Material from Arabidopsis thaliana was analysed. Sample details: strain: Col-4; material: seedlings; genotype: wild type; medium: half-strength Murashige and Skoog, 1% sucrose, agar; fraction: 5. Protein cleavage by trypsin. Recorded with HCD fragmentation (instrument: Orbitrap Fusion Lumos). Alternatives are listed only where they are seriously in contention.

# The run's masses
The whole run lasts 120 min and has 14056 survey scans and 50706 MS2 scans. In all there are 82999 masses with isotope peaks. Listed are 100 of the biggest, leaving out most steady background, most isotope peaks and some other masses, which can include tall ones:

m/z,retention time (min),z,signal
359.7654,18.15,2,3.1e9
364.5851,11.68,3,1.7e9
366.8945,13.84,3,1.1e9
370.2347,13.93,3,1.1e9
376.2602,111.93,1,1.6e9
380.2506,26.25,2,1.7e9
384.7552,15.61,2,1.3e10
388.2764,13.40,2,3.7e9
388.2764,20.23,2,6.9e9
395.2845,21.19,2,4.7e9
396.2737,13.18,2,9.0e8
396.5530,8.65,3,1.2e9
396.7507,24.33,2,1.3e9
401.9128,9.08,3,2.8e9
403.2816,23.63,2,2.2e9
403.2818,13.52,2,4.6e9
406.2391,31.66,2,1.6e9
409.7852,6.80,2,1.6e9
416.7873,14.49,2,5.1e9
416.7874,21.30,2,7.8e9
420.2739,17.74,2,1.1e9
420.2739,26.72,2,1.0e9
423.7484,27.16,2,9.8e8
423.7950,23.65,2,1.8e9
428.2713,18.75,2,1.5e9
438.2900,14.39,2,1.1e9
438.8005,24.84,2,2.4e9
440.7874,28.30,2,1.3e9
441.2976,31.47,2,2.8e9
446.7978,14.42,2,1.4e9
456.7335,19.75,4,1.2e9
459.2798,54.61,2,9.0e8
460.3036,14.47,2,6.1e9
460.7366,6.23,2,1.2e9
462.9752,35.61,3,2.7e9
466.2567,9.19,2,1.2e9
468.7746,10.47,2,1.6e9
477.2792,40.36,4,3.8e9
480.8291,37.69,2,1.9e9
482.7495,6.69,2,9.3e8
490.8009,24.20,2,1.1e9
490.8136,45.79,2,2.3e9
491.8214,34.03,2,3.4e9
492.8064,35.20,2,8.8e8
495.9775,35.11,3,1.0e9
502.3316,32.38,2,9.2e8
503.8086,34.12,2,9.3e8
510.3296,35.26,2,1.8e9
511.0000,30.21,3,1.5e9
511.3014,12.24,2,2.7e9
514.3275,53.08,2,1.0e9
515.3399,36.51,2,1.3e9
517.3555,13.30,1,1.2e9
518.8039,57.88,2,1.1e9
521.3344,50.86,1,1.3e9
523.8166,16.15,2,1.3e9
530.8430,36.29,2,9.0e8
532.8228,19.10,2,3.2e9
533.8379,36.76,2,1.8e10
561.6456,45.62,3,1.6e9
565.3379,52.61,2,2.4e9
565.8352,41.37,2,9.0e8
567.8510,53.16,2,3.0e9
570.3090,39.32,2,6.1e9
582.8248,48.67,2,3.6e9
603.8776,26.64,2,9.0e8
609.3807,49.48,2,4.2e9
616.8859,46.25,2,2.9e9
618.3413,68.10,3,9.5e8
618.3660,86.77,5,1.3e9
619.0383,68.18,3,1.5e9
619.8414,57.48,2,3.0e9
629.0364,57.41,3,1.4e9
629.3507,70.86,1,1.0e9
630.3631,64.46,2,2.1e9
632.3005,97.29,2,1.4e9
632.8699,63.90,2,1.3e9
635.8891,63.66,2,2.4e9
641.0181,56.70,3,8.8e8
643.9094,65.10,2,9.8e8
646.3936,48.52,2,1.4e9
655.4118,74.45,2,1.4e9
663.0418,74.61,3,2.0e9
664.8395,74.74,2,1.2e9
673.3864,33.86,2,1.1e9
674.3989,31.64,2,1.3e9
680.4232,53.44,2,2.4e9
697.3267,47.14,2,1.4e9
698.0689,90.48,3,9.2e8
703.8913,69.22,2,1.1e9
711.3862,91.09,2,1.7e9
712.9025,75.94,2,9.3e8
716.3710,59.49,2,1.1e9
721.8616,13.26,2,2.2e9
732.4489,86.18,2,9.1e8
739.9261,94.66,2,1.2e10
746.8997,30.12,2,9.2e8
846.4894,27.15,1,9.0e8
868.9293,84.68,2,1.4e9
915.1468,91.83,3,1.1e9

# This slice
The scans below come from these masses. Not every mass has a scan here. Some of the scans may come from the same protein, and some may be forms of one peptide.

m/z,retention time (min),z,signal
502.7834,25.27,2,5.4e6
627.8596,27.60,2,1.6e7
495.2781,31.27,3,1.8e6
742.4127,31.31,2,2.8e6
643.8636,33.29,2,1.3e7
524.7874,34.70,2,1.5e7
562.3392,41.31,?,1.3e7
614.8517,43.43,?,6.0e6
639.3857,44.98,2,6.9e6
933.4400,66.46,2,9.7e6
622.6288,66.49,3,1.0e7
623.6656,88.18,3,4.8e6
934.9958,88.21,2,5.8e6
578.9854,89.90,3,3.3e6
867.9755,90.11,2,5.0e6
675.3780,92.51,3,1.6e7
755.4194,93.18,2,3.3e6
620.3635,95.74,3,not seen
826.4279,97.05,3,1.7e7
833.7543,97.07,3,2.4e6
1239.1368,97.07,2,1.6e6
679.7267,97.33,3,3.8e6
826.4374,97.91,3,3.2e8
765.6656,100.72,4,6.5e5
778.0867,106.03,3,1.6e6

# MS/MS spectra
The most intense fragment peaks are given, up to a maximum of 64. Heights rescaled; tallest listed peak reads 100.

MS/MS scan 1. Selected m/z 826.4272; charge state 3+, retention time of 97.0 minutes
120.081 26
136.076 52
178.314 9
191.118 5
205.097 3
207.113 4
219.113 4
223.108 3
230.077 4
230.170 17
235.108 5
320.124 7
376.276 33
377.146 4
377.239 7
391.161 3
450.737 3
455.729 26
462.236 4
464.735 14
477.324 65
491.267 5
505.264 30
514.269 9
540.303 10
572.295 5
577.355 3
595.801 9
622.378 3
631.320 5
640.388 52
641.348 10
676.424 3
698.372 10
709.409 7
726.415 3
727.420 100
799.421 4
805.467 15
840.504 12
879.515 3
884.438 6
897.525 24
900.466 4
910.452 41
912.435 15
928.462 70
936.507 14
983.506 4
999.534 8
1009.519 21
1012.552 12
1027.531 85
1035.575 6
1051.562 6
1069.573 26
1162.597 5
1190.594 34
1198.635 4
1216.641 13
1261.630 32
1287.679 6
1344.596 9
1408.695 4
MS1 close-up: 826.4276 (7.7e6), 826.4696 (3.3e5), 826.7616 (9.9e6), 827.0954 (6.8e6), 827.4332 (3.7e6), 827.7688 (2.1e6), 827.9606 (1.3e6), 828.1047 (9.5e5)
Explained peaks:
727.420  y4
1027.531  b7
928.462  b6
477.324  y2
640.388  y3
136.076  Y immonium
910.452  b6-H2O
1190.594  b8
376.276  y1
1261.630  b9
1069.573  y8
120.081  F immonium
897.525  y6
1009.519  b7-H2O
230.170  intact tag
1216.641  y9
840.504  y5
1012.552  y7
698.372  b4
641.348  b3
540.303  b2
999.534  a7
320.124  internal FGD
377.239  b1
709.409  y4-H2O
1287.679  y10
1051.562  y8-H2O
191.118  internal AF-CO
1162.597  a8
235.108  internal YA
219.113  internal AF
900.466  a6
377.146  internal FGDG
207.113  internal YA-CO
230.077  internal GDG
1408.695  b10
1198.635  y9-H2O
391.161  internal AFGD
622.378  y3-H2O
205.097  internal FG
879.515  y6-H2O
ID: [+229.1629]-FYTGETVYAFGDGLSYTK[+229.1629]
Estimated probability: 99%
Protein: Beta-D-xylosidase 4 (BXL4, Q9FLG1)

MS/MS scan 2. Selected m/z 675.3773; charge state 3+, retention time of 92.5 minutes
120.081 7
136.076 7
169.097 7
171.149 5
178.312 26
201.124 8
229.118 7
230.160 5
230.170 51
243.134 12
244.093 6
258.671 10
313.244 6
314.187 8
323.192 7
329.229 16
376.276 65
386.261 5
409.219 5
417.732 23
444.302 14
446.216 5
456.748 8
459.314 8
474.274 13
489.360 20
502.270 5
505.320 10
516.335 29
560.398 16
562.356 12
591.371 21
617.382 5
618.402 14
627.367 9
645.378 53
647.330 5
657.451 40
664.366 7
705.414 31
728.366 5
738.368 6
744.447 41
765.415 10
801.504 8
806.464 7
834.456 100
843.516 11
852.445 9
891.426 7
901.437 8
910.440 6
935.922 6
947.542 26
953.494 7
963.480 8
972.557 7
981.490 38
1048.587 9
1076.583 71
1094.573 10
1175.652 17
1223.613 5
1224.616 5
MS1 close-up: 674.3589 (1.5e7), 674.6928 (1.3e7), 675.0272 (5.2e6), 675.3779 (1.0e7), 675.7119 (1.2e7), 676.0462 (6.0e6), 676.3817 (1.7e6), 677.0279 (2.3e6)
Explained peaks:
376.276  y1
230.170  intact tag
657.451  y4
981.490  b6
489.360  y2
560.398  y3
329.229  y4 2+
765.415  b4
1094.573  b7
852.445  b5
801.504  y6
963.480  b6-H2O
953.494  a6
664.366  b3
120.081  F immonium
1224.616  b8 isotope
1223.613  b8
ID: [+229.1629]-WFTTSEIEGSPALK[+229.1629]
Estimated probability: 99%
Protein: Pleckstrin homology (PH) domain-containing protein (DL4605C, F4JNE2)

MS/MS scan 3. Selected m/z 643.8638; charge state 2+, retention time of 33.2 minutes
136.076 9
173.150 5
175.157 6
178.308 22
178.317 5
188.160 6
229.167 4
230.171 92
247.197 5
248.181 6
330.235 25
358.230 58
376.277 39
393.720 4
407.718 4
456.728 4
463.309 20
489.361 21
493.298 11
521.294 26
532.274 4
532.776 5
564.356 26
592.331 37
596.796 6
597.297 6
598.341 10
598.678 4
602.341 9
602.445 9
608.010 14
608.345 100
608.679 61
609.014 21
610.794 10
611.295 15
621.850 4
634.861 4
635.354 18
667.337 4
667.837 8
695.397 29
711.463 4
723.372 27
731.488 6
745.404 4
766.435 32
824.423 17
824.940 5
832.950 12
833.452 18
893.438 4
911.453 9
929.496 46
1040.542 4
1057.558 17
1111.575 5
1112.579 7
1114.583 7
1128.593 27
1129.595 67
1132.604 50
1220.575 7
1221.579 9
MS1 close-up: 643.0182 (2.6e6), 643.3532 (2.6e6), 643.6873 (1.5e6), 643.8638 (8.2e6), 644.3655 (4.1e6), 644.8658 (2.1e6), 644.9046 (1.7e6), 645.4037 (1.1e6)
Explained peaks:
230.171  intact tag
358.230  b1
929.496  y6
376.277  y1
592.331  b3
766.435  y5
695.397  y4
723.372  b4
521.294  b2
564.356  y3
330.235  a1
463.309  y2
635.354  prec-NH3 2+
824.423  b5
493.298  a2
911.453  b6
136.076  Y immonium
634.861  prec-H2O 2+
893.438  b6-H2O
ID: [+229.1629]-QYAMTSK[+229.1629]
Estimated probability: 99%
Protein: Subtilisin-like protease SBT1.3 (SBT1.3, Q9FLI4)

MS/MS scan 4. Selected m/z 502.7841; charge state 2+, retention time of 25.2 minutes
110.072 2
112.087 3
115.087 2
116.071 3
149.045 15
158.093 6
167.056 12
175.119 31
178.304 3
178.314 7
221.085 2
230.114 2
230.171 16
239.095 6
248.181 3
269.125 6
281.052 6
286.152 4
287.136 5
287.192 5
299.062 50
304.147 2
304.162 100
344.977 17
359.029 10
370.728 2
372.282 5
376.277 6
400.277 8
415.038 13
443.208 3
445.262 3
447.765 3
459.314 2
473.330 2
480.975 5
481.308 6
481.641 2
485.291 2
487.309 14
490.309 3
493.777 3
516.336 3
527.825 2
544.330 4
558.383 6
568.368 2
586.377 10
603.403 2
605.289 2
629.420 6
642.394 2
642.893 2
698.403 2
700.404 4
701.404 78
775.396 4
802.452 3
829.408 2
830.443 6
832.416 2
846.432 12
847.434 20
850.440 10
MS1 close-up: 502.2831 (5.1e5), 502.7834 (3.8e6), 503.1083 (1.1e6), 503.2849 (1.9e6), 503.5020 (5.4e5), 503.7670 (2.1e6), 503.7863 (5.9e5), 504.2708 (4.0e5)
Explained peaks:
304.162  y2
701.404  b5
175.119  y1
230.171  intact tag
487.309  b3
586.377  b4
400.277  b2
158.093  y1-NH3
830.443  b6
558.383  a4
287.136  y2-NH3
287.192  b1
372.282  a2
286.152  y2-H2O
493.777  prec-H2O 2+
112.087  R-NH3 immonium
802.452  a6
459.314  a3
568.368  b4-H2O
605.289  y5
ID: [+229.1629]-GLSVDER
Estimated probability: 99%
Protein: Probable serine/threonine protein kinase IREH1 (IREH1, F4J6F6)

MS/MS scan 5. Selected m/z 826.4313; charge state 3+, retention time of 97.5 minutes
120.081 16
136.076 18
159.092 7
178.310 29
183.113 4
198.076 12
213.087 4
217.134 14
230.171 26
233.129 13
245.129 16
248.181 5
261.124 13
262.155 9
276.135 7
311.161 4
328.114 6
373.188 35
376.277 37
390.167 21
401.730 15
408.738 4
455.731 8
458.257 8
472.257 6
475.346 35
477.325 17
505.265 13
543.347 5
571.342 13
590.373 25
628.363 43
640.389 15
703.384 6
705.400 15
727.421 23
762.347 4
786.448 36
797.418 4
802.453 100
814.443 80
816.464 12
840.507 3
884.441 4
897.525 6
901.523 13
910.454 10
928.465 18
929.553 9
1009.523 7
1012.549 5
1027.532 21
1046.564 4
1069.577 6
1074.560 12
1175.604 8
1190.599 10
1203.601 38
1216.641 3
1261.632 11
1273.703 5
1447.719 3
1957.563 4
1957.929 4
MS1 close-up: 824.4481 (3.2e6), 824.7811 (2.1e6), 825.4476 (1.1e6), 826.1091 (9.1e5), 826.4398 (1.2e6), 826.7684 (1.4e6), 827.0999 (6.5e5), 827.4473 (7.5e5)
The same precursor as scan 1. Recurring here: scan 1's y2, y3, y4, y5, y6, y7, y8 and y9.
Explained peaks:
376.277  y1
230.171  intact tag
727.421  y4
1027.532  b7
928.465  b6
136.076  Y immonium
477.325  y2
120.081  F immonium
640.389  y3
1261.632  b9
910.454  b6-H2O
1190.599  b8
1009.523  b7-H2O
276.135  internal AFG
897.525  y6
1069.577  y8
1012.549  y7
1447.719  b11-H2O
840.507  y5
1216.641  y9
ID: [+229.1629]-FYTGETVYAFGDGLSYTK[+229.1629]
Estimated probability: 99%
Protein: Beta-D-xylosidase 4 (BXL4, Q9FLG1)
Likely also present: [+229.1629]-NNLGWPYEPFQVPDDVK[+229.1629] [z=3] - b2 458.257, y2 475.346, b3 571.342, y3 590.373, b4 628.363, y4 705.400, y5 802.453, b5 814.443, y6 901.523, b7 1074.560, b8 1203.601, y9 1273.703

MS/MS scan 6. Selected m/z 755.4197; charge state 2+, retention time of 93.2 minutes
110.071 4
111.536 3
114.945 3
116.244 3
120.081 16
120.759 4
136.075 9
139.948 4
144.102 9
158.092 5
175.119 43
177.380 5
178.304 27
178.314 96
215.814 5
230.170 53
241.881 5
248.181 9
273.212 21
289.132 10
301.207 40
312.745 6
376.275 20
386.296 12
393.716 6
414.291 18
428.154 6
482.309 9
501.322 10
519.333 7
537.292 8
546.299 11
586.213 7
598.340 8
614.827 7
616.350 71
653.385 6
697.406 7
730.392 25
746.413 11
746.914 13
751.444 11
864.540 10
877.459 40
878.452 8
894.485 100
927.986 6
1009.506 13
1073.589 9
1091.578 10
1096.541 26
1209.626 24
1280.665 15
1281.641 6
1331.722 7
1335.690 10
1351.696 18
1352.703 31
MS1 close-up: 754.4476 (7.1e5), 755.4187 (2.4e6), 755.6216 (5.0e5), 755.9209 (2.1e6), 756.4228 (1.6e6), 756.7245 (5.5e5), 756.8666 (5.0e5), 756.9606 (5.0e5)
Explained peaks:
894.485  y7
616.350  b4
230.170  intact tag
175.119  y1
877.459  b6
301.207  b1
1096.541  y9
730.392  b5
1209.626  y10
273.212  a1
414.291  b2
120.081  F immonium
1009.506  y8
746.914  prec-H2O 2+ isotope
386.296  a2
746.413  prec-H2O 2+
289.132  y2-NH3
501.322  b3
1073.589  b8-H2O
598.340  b4-H2O
158.092  y1-NH3
ID: [+229.1629]-AISN[+0.9840]NFLTLMR
Estimated probability: 99%
Protein: Beta-D-xylosidase 4 (BXL4, Q9FLG1)

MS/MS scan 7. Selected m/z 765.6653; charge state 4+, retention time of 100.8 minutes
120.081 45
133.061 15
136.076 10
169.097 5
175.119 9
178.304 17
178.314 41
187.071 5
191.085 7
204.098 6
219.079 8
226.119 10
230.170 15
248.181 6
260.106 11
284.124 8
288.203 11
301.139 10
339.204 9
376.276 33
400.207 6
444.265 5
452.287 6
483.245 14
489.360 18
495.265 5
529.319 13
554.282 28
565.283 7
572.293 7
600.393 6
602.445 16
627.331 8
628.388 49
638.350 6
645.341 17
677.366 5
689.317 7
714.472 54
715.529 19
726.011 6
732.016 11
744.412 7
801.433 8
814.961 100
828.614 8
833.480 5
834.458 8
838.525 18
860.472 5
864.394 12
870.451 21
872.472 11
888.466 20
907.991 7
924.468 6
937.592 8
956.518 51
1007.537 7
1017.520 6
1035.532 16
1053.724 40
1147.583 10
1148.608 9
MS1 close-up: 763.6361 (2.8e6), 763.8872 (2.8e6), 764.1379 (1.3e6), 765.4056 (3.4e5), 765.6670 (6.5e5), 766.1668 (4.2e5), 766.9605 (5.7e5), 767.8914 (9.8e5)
Explained peaks:
814.961  y14 2+
956.518  y17 2+
120.081  F immonium
870.451  b7-H2O
888.466  b7
645.341  b4
1035.532  b8
230.170  intact tag
872.472  y15 2+
288.203  y2
136.076  Y immonium
175.119  y1
1148.608  b9
284.124  internal PAD
801.433  b6
627.331  b4-H2O
1007.537  a8
907.991  y16 2+
744.412  b5
1017.520  b8-H2O
444.265  b2
677.366  y5
860.472  a7
ID: [+229.1629]-VDNSVGSFLPADPSTLNLLGRPYELR
Estimated probability: 99%
Protein: Pleckstrin homology (PH) domain-containing protein (DL4605C, F4JNE2)

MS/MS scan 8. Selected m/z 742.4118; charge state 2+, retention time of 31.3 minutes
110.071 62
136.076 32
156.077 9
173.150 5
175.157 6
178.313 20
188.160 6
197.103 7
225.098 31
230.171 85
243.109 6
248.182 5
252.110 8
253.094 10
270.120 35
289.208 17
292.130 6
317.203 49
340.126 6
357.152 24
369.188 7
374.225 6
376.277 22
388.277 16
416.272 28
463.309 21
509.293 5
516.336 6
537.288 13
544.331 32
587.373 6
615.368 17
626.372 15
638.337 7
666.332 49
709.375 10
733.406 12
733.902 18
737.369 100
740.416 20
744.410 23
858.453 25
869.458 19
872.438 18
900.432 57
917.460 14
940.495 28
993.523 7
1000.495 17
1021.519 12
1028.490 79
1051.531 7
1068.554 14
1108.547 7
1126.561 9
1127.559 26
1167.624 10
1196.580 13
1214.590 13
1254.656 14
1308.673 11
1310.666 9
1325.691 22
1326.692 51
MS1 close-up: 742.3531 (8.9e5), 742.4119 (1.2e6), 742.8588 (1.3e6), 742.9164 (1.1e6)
Explained peaks:
230.171  intact tag
317.203  b1
544.331  b3
136.076  Y immonium
940.495  y6
416.272  b2
858.453  b6
744.410  b5
376.277  y1
463.309  y2
740.416  y4
869.458  y5
733.902  prec-NH3 2+
289.208  a1
615.368  b4
388.277  a2
626.372  y3
1068.554  y7
1021.519  b7
733.406  prec-H2O 2+
1167.624  y8
993.523  a7
1108.547  b8
1051.531  y7-NH3
516.336  a3
587.373  a4
ID: [+229.1629]-SVQAENYSK[+229.1629]
Estimated probability: 99%
Protein: Pleckstrin homology (PH) domain-containing protein (DL4605C, F4JNE2)

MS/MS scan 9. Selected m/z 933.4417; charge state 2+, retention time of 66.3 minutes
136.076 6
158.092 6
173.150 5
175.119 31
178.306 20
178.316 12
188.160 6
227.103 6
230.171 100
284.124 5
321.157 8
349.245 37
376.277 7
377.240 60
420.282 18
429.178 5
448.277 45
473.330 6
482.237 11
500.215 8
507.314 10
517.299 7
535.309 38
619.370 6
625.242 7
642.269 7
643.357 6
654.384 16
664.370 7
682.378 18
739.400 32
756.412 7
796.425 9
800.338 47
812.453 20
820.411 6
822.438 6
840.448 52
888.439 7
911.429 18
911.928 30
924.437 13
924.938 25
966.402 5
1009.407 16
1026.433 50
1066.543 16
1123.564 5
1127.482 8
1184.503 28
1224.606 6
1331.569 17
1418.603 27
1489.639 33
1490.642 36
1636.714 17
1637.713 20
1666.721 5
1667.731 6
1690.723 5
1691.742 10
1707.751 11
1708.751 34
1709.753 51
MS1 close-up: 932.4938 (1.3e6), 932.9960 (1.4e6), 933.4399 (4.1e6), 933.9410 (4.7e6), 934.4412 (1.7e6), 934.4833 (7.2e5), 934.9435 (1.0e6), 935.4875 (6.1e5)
Explained peaks:
230.171  intact tag
377.240  b1
840.448  b6
1026.433  y9
800.338  y7
448.277  b2
535.309  b3
349.245  a1
1490.642  y14 isotope
1489.639  y14
739.400  b5
175.119  y1
1184.503  y11
1418.603  y13
924.938  prec-H2O 2+ isotope
812.453  a6
682.378  b4
420.282  a2
1331.569  y12
1009.407  y9-NH3
654.384  a4
1066.543  b8
924.437  prec-H2O 2+
482.237  y4
507.314  a3
321.157  y2-NH3
1127.482  y10
664.370  b4-H2O
642.269  y5
517.299  b3-H2O
625.242  y5-NH3
136.076  Y immonium
227.103  internal PE
822.438  b6-H2O
158.092  y1-NH3
1224.606  b10
1123.564  b9
284.124  internal PEG
ID: [+229.1629]-FASFGTPEGTC[+57.0215]GSYR
Estimated probability: 99%
Protein: Beta-galactosidase 1 (BGAL1, Q9SCW1)

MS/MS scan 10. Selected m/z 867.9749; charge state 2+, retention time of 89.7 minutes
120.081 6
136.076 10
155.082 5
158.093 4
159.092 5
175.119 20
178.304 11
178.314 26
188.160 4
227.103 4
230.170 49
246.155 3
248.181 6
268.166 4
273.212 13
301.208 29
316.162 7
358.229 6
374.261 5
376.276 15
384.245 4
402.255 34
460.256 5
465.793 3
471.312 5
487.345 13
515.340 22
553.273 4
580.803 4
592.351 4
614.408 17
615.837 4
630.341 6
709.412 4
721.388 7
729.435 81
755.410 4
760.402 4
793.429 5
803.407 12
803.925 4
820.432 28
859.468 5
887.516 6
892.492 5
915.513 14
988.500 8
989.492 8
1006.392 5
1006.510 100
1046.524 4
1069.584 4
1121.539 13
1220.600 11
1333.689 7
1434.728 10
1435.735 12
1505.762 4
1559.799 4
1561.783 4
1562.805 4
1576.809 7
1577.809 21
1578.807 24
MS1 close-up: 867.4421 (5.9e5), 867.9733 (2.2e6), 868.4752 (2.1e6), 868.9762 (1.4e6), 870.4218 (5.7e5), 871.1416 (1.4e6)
Explained peaks:
1006.510  y9
729.435  b5
230.170  intact tag
402.255  b2
301.208  b1
820.432  y8
515.340  b3
175.119  y1
614.408  b4
915.513  b6
487.345  a3
1121.539  y10
273.212  a1
803.407  y8-NH3
1435.735  y13 isotope
1220.600  y11
136.076  Y immonium
1434.728  y13
989.492  y9-NH3
988.500  y9-H2O
1333.689  y12
316.162  y3-NH3
887.516  a6
374.261  a2
159.092  W immonium
155.082  internal PG
384.245  b2-H2O
1069.584  b8
553.273  y5
268.166  internal PGL
158.093  y1-NH3
246.155  y2
ID: [+229.1629]-ATIVDWPGLGYSAR
Estimated probability: 99%
Protein: hypothetical protein (AT9943_LOCUS5496, A0A7G2E7B3)

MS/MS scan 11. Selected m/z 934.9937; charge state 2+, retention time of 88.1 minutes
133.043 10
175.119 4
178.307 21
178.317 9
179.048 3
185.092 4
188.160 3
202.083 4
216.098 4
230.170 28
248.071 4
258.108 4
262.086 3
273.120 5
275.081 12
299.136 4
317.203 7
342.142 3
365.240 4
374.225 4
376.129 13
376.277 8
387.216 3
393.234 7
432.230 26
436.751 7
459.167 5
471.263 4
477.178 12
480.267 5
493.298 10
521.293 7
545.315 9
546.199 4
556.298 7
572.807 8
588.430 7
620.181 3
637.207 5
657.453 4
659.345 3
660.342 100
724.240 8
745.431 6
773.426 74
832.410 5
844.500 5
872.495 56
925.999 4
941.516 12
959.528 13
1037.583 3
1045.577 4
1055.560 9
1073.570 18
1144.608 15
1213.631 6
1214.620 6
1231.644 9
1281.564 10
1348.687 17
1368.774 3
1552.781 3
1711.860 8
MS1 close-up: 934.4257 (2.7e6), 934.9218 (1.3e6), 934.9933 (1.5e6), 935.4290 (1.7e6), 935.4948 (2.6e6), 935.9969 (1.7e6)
Explained peaks:
230.170  intact tag
1281.564  b8
376.277  y1
588.430  y3
393.234  b1
556.298  b2
832.410  b4
925.999  prec-H2O 2+
365.240  a1
1037.583  y7
ID: [+229.1629]-YYFEGNYDLVK[+229.1629]
Estimated probability: 90%
Protein: Beta-galactosidase 1 (BGAL1, Q9SCW1)

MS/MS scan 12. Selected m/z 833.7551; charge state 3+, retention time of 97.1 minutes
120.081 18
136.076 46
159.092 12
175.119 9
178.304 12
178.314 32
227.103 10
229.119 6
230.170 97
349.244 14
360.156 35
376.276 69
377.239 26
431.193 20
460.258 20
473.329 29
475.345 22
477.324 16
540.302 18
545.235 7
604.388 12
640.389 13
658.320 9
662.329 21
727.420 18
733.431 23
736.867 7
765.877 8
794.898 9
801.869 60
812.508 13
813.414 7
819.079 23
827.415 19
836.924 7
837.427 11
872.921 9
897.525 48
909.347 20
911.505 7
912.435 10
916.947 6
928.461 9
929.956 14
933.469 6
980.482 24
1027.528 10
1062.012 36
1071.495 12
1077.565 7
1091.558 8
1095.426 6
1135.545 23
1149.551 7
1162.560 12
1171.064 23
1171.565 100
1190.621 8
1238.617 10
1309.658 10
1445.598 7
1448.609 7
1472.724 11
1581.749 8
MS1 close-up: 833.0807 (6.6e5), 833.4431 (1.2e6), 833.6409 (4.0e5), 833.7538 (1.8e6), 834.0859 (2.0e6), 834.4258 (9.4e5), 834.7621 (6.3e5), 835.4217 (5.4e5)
Relative to scan 5, this peptide measures about 21.97 Da heavier. Shared peaks include scan 5's b6, b7, y1, y2, y3, y4 and y6. Moved by the same mass: that scan's y8 to 1091.558, y9 to 1238.617.
Explained peaks:
230.170  intact tag
376.276  y1
897.525  y6
136.076  Y immonium
1062.012  y17 2+
377.239  b1
980.482  y16 2+
827.415  b5
540.302  b2
120.081  F immonium
727.420  y4
477.324  y2
929.956  y15 2+
349.244  a1
640.389  y3
837.427  y13 2+ isotope
1472.724  y11
1238.617  y9
1309.658  y10
1027.528  b7
928.461  b6
1091.558  y8
836.924  y13 2+
736.867  y11 2+
ID: [+229.1629]-FYTGETVYAFGDGLSYTK[+229.1629] + a sodium ion in place of a proton (+21.982 Da) (site open)
Estimated probability: 90%
Protein: Beta-D-xylosidase 4 (BXL4, Q9FLG1)

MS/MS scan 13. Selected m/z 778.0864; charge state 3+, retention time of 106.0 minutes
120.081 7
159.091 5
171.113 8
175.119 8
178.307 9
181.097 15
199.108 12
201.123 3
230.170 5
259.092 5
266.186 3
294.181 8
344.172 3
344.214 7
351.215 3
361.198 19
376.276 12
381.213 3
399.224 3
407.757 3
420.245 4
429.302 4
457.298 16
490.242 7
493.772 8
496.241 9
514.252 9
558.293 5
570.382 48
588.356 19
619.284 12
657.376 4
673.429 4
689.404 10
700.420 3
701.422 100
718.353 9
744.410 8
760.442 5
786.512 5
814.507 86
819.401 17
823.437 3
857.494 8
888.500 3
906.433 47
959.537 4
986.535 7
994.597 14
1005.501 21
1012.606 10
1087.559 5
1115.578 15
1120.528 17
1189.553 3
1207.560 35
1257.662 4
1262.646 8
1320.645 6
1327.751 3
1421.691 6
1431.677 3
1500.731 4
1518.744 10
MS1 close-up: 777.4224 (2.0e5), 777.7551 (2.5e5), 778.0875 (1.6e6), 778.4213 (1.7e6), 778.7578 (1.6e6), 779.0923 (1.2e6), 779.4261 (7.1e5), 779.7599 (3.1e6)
Explained peaks:
701.422  b4
814.507  b5
570.382  b3
906.433  y7
1207.560  y10
1005.501  y8
361.198  y2
1120.528  y9
819.401  y6
457.298  b2
181.097  internal PT-H2O
994.597  b7-H2O
619.284  y4
199.108  internal PT
1012.606  b7
1518.744  y13
718.353  y5
514.252  internal PTISD
175.119  y1
171.113  internal PT-CO
344.214  b1
490.242  y3
1320.645  y11
1421.691  y12
230.170  intact tag
786.512  a5
159.091  W immonium
259.092  internal EE
673.429  a4
1500.731  y13-H2O
429.302  a2
399.224  internal PTIS
344.172  y2-NH3
1327.751  b10
201.123  internal IS
1189.553  y10-H2O
ID: [+229.1629]-NILMIPTISDVSTVEEWR
Estimated probability: 99%
Protein: hypothetical protein (AT9943_LOCUS5496, A0A7G2E7B3)

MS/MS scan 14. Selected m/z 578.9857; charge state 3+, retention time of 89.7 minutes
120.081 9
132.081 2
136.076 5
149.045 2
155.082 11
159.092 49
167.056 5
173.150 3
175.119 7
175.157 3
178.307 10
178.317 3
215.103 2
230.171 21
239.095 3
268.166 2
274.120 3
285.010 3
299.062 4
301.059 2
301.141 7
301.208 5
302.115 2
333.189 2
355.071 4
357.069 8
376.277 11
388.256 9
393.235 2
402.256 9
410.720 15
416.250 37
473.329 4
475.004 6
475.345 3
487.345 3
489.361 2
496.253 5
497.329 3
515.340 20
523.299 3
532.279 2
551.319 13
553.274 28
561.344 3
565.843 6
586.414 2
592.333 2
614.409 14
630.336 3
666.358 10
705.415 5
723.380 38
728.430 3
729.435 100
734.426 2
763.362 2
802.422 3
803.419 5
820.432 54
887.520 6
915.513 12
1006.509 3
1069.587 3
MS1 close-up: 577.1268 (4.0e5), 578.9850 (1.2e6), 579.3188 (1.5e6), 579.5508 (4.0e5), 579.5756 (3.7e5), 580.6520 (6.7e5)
The same neutral mass as scan 10, in a different charge state and at about the same time. Shared peaks include that scan's b4, b5, b6, b8, y1, y5, y8 and y9.
Explained peaks:
729.435  b5
820.432  y8
159.092  W immonium
723.380  y7
553.274  y5
230.171  intact tag
515.340  b3
410.720  y8 2+
614.409  b4
915.513  b6
155.082  internal PG
666.358  y6
402.256  b2
175.119  y1
887.520  a6
496.253  y4
301.208  b1
136.076  Y immonium
487.345  a3
1069.587  b8
802.422  y8-H2O
1006.509  y9
274.120  internal DW-CO
497.329  b3-H2O
302.115  internal DW
333.189  y3
268.166  internal PGL
586.414  a4
215.103  internal VD
ID: [+229.1629]-ATIVDWPGLGYSAR
Estimated probability: 99%
Protein: hypothetical protein (AT9943_LOCUS5496, A0A7G2E7B3)

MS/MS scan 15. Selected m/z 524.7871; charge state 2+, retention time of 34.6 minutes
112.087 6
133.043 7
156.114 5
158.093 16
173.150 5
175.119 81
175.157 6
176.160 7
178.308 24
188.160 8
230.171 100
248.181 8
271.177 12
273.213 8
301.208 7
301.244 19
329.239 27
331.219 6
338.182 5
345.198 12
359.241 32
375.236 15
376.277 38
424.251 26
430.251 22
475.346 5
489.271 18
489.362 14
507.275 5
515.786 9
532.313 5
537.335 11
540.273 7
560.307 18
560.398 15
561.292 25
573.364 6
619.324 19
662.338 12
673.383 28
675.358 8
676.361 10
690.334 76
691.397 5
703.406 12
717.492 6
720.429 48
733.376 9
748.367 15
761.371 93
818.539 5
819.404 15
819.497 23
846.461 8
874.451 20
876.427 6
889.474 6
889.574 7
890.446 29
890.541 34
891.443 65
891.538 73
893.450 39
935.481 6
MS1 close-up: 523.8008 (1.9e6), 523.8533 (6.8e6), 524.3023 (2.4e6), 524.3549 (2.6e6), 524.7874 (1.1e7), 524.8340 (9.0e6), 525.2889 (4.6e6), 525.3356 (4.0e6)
Explained peaks:
230.171  intact tag
761.371  b5
175.119  y1
690.334  b4
359.241  y3
561.292  b3
430.251  b2
874.451  b6
619.324  y5
158.093  y1-NH3
748.367  y6
271.177  y2-NH3
662.338  a4
733.376  a5
515.786  prec-H2O 2+
273.213  a1
846.461  a6
301.208  b1
112.087  R-NH3 immonium
ID: [+229.1629]-AEMEALR
Estimated probability: 99%
Protein: hypothetical protein (AT9943_LOCUS5496, A0A7G2E7B3)

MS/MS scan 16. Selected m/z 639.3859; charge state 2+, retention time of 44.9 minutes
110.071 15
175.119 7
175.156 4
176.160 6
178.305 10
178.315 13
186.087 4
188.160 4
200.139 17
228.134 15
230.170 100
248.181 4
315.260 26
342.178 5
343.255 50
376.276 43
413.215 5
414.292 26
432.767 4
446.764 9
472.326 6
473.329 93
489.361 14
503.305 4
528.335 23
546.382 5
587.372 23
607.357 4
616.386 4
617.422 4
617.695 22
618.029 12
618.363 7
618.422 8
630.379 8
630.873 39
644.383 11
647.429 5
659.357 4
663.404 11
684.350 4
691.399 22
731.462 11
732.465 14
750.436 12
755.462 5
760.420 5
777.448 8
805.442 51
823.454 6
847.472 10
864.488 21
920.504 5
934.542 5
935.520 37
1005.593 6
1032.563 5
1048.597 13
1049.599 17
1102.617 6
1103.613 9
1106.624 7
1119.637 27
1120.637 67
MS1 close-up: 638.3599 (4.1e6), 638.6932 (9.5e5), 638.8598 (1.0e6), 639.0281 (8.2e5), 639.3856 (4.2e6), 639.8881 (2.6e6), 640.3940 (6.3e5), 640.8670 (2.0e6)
Explained peaks:
230.170  intact tag
473.329  y2
805.442  b5
343.255  b1
376.276  y1
630.873  prec-NH3 2+
935.520  y6
414.292  b2
315.260  a1
587.372  y3
528.335  b3
691.399  b4
750.436  y4
663.404  a4
777.448  a5
630.379  prec-H2O 2+
186.087  internal AN
ID: [+229.1629]-LANYNPK[+229.1629]
Estimated probability: 99%
Protein: Beta-galactosidase 1 (BGAL1, Q9SCW1)

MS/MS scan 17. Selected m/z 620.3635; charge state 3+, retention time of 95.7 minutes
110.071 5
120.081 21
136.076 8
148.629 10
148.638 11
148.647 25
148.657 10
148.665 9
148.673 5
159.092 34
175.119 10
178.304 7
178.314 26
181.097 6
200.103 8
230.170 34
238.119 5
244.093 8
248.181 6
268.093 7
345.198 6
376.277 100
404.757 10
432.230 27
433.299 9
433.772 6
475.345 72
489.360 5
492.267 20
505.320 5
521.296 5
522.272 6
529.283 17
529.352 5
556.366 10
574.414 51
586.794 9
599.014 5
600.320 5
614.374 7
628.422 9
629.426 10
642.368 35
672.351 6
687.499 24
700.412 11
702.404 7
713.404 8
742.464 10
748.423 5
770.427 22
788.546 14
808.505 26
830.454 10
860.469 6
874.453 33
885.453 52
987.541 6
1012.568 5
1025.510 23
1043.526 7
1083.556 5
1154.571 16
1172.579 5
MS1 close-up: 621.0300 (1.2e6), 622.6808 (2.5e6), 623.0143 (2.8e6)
Explained peaks:
376.277  y1
475.345  y2
885.453  b6
574.414  y3
642.368  b4
230.170  intact tag
159.092  W immonium
432.230  b2
687.499  y4
770.427  b5
529.283  b3
1154.571  b8-H2O
788.546  y5
244.093  internal QD
614.374  a4
1172.579  b8
ID: [+229.1629]-SDPIQDWTLVVK[+229.1629]
Estimated probability: 99%
Protein: Pleckstrin homology (PH) domain-containing protein (DL4605C, F4JNE2)

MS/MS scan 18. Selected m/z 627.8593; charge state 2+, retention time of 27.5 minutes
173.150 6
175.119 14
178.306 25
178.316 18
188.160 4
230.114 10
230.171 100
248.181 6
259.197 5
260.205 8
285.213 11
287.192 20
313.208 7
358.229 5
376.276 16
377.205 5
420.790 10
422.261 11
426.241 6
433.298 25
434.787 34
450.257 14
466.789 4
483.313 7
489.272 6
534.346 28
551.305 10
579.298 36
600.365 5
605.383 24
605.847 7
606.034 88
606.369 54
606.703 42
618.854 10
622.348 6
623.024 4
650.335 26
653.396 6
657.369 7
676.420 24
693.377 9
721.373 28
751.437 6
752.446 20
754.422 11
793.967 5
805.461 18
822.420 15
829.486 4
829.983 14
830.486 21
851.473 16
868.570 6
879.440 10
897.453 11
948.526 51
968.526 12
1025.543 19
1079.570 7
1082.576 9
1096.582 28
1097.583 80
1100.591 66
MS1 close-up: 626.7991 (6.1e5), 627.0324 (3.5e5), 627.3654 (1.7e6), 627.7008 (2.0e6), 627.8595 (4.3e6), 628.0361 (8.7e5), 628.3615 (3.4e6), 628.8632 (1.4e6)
Explained peaks:
230.171  intact tag
579.298  b3
534.346  y3
721.373  b5
650.335  b4
433.298  y2
605.383  y4
676.420  y5
287.192  b1
805.461  y6
376.276  y1
822.420  b6
450.257  b2
968.526  y7
422.261  a2
879.440  b7
618.854  prec-H2O 2+
230.114  internal ATG
551.305  a3
693.377  a5
259.197  a1
ID: [+229.1629]-GYEAATGK[+229.1629]
Estimated probability: 99%
Protein: Subtilisin-like protease SBT1.3 (SBT1.3, Q9FLI4)
Likely also present: [+229.1629]-M[+15.9949]PTK[+229.1629]PPPPSQAVR [z=3] - y1 175.119, y6 657.369, y7 754.422, y8 851.473, y9 948.526

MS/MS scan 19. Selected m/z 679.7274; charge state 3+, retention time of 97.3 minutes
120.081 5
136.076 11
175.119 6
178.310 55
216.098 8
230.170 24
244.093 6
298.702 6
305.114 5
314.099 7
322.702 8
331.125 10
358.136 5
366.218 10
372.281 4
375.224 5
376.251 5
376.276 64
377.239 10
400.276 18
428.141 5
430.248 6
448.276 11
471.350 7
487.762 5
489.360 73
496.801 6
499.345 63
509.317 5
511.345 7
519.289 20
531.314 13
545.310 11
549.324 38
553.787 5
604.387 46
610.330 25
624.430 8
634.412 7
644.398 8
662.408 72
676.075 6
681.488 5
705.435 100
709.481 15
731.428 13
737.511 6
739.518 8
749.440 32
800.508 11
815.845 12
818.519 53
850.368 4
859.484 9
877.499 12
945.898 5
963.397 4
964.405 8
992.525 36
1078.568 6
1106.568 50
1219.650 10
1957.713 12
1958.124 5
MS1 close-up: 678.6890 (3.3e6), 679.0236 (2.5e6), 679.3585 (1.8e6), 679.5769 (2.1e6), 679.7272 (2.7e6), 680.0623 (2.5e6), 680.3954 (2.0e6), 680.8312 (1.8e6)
Explained peaks:
705.435  y4
489.360  y2
662.408  b4
376.276  y1
818.519  y5
1106.568  b8
604.387  y3
549.324  b3
992.525  b7
749.440  b5
230.170  intact tag
731.428  b5-H2O
531.314  b3-H2O
877.499  b6
448.276  b2
800.508  y5-H2O
377.239  b1
1219.650  b9
331.125  internal SQD
859.484  b6-H2O
216.098  internal SQ
644.398  b4-H2O
471.350  y2-H2O
634.412  a4
244.093  internal QD
1078.568  a8
358.136  internal QDN
120.081  F immonium
ID: [+229.1629]-FATLSQDNLLTDIK[+229.1629]
Estimated probability: 99%
Protein: Pleckstrin homology (PH) domain-containing protein (DL4605C, F4JNE2)

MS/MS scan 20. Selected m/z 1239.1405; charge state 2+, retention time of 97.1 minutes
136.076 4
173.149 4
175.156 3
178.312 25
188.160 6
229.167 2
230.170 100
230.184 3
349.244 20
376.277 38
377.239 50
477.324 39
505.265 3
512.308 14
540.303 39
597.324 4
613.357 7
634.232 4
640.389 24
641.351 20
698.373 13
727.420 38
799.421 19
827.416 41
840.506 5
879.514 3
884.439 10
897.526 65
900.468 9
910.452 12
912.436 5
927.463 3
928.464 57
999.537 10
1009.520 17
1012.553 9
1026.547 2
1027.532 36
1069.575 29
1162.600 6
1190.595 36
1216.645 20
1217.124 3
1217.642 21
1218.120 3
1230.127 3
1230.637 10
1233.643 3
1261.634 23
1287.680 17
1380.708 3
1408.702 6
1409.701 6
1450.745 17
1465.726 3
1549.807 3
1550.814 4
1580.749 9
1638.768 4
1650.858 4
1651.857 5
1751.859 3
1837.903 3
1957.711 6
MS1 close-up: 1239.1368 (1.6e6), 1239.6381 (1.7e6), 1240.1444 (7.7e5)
The same neutral mass as scan 5, at another charge and at about the same time. Recurring here: that scan's y2, y3, y4, y5, y6, y7, y8 and y9.
Explained peaks:
230.170  intact tag
897.526  y6
928.464  b6
377.239  b1
827.416  b5
540.303  b2
477.324  y2
376.277  y1
727.420  y4
1027.532  b7
1190.595  b8
1069.575  y8
640.389  y3
1261.634  b9
1217.642  y9 isotope
1216.645  y9
349.244  a1
641.351  b3
799.421  a5
1287.680  y10
1009.520  b7-H2O
1450.745  y11
512.308  a2
698.373  b4
910.452  b6-H2O
999.537  a7
900.468  a6
1012.553  y7
1580.749  b12
613.357  a3
1409.701  b10 isotope
1408.702  b10
1162.600  a8
840.506  y5
1651.857  y13 isotope
136.076  Y immonium
1650.858  y13
1550.814  y12 isotope
1549.807  y12
1380.708  a10
1837.903  b15
1230.127  prec-H2O 2+
1233.643  a9
879.514  y6-H2O
1465.726  b11
ID: [+229.1629]-FYTGETVYAFGDGLSYTK[+229.1629]
Estimated probability: 99%
Protein: Beta-D-xylosidase 4 (BXL4, Q9FLG1)

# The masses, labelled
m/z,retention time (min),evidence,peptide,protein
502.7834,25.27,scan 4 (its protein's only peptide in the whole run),[+229.1629]-GLSVDER,IREH1 (rests on one peptide)
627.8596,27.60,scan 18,[+229.1629]-GYEAATGK[+229.1629],SBT1.3
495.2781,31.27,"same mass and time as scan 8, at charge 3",[+229.1629]-SVQAENYSK[+229.1629],Pleckstrin homology (PH) domain-containing protein (F4JNE2)
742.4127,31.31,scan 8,[+229.1629]-SVQAENYSK[+229.1629],Pleckstrin homology (PH) domain-containing protein (F4JNE2)
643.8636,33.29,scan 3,[+229.1629]-QYAMTSK[+229.1629],SBT1.3
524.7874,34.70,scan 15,[+229.1629]-AEMEALR,hypothetical protein (A0A7G2E7B3)
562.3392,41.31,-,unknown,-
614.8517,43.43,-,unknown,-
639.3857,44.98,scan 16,[+229.1629]-LANYNPK[+229.1629],BGAL1
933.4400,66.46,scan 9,[+229.1629]-FASFGTPEGTC[+57.0215]GSYR,BGAL1
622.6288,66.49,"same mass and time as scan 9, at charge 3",[+229.1629]-FASFGTPEGTC[+57.0215]GSYR,BGAL1
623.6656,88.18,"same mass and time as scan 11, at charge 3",[+229.1629]-YYFEGNYDLVK[+229.1629],BGAL1
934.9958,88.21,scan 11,[+229.1629]-YYFEGNYDLVK[+229.1629],BGAL1
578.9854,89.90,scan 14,[+229.1629]-ATIVDWPGLGYSAR,hypothetical protein (A0A7G2E7B3)
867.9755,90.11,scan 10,[+229.1629]-ATIVDWPGLGYSAR,hypothetical protein (A0A7G2E7B3)
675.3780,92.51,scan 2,[+229.1629]-WFTTSEIEGSPALK[+229.1629],Pleckstrin homology (PH) domain-containing protein (F4JNE2)
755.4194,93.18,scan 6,[+229.1629]-AISN[+0.9840]NFLTLMR,BXL4
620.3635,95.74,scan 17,[+229.1629]-SDPIQDWTLVVK[+229.1629],Pleckstrin homology (PH) domain-containing protein (F4JNE2)
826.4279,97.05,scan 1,[+229.1629]-FYTGETVYAFGDGLSYTK[+229.1629],BXL4
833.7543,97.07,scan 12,[+229.1629]-FYTGETVYAFGDGLSYTK[+229.1629] with a sodium ion in place of a proton (+21.982 Da) (unlocalised),BXL4
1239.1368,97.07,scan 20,[+229.1629]-FYTGETVYAFGDGLSYTK[+229.1629],BXL4
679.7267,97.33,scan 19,[+229.1629]-FATLSQDNLLTDIK[+229.1629],Pleckstrin homology (PH) domain-containing protein (F4JNE2)
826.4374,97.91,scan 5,[+229.1629]-FYTGETVYAFGDGLSYTK[+229.1629],BXL4
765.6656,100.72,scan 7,[+229.1629]-VDNSVGSFLPADPSTLNLLGRPYELR,Pleckstrin homology (PH) domain-containing protein (F4JNE2)
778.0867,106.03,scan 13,[+229.1629]-NILMIPTISDVSTVEEWR,hypothetical protein (A0A7G2E7B3)

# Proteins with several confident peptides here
- Scans 1, 5, 6, 12 and 20: 2 peptides of Beta-D-xylosidase 4 (BXL4, Q9FLG1). These scans cover residues 366-376 and 627-644 of its 784 residues.
- Scans 2, 7, 8, 17 and 19: 5 peptides of Pleckstrin homology (PH) domain-containing protein (DL4605C, F4JNE2). These scans cover residues 418-426, 1228-1241, 1352-1365, 2147-2172 and 2961-2972 of its 4219 residues.
- Scans 3 and 18: 2 peptides of Subtilisin-like protease SBT1.3 (SBT1.3, Q9FLI4). These scans cover residues 204-211 and 477-483 of its 780 residues.
- Scans 9, 11 and 16: 3 peptides of Beta-galactosidase 1 (BGAL1, Q9SCW1). These scans cover residues 96-106, 383-389 and 782-796 of its 847 residues.
- Scans 10, 13, 14 and 15: 3 peptides of hypothetical protein (AT9943_LOCUS5496, A0A7G2E7B3). These scans cover residues 759-776, 793-806 and 997-1003 of its 1043 residues.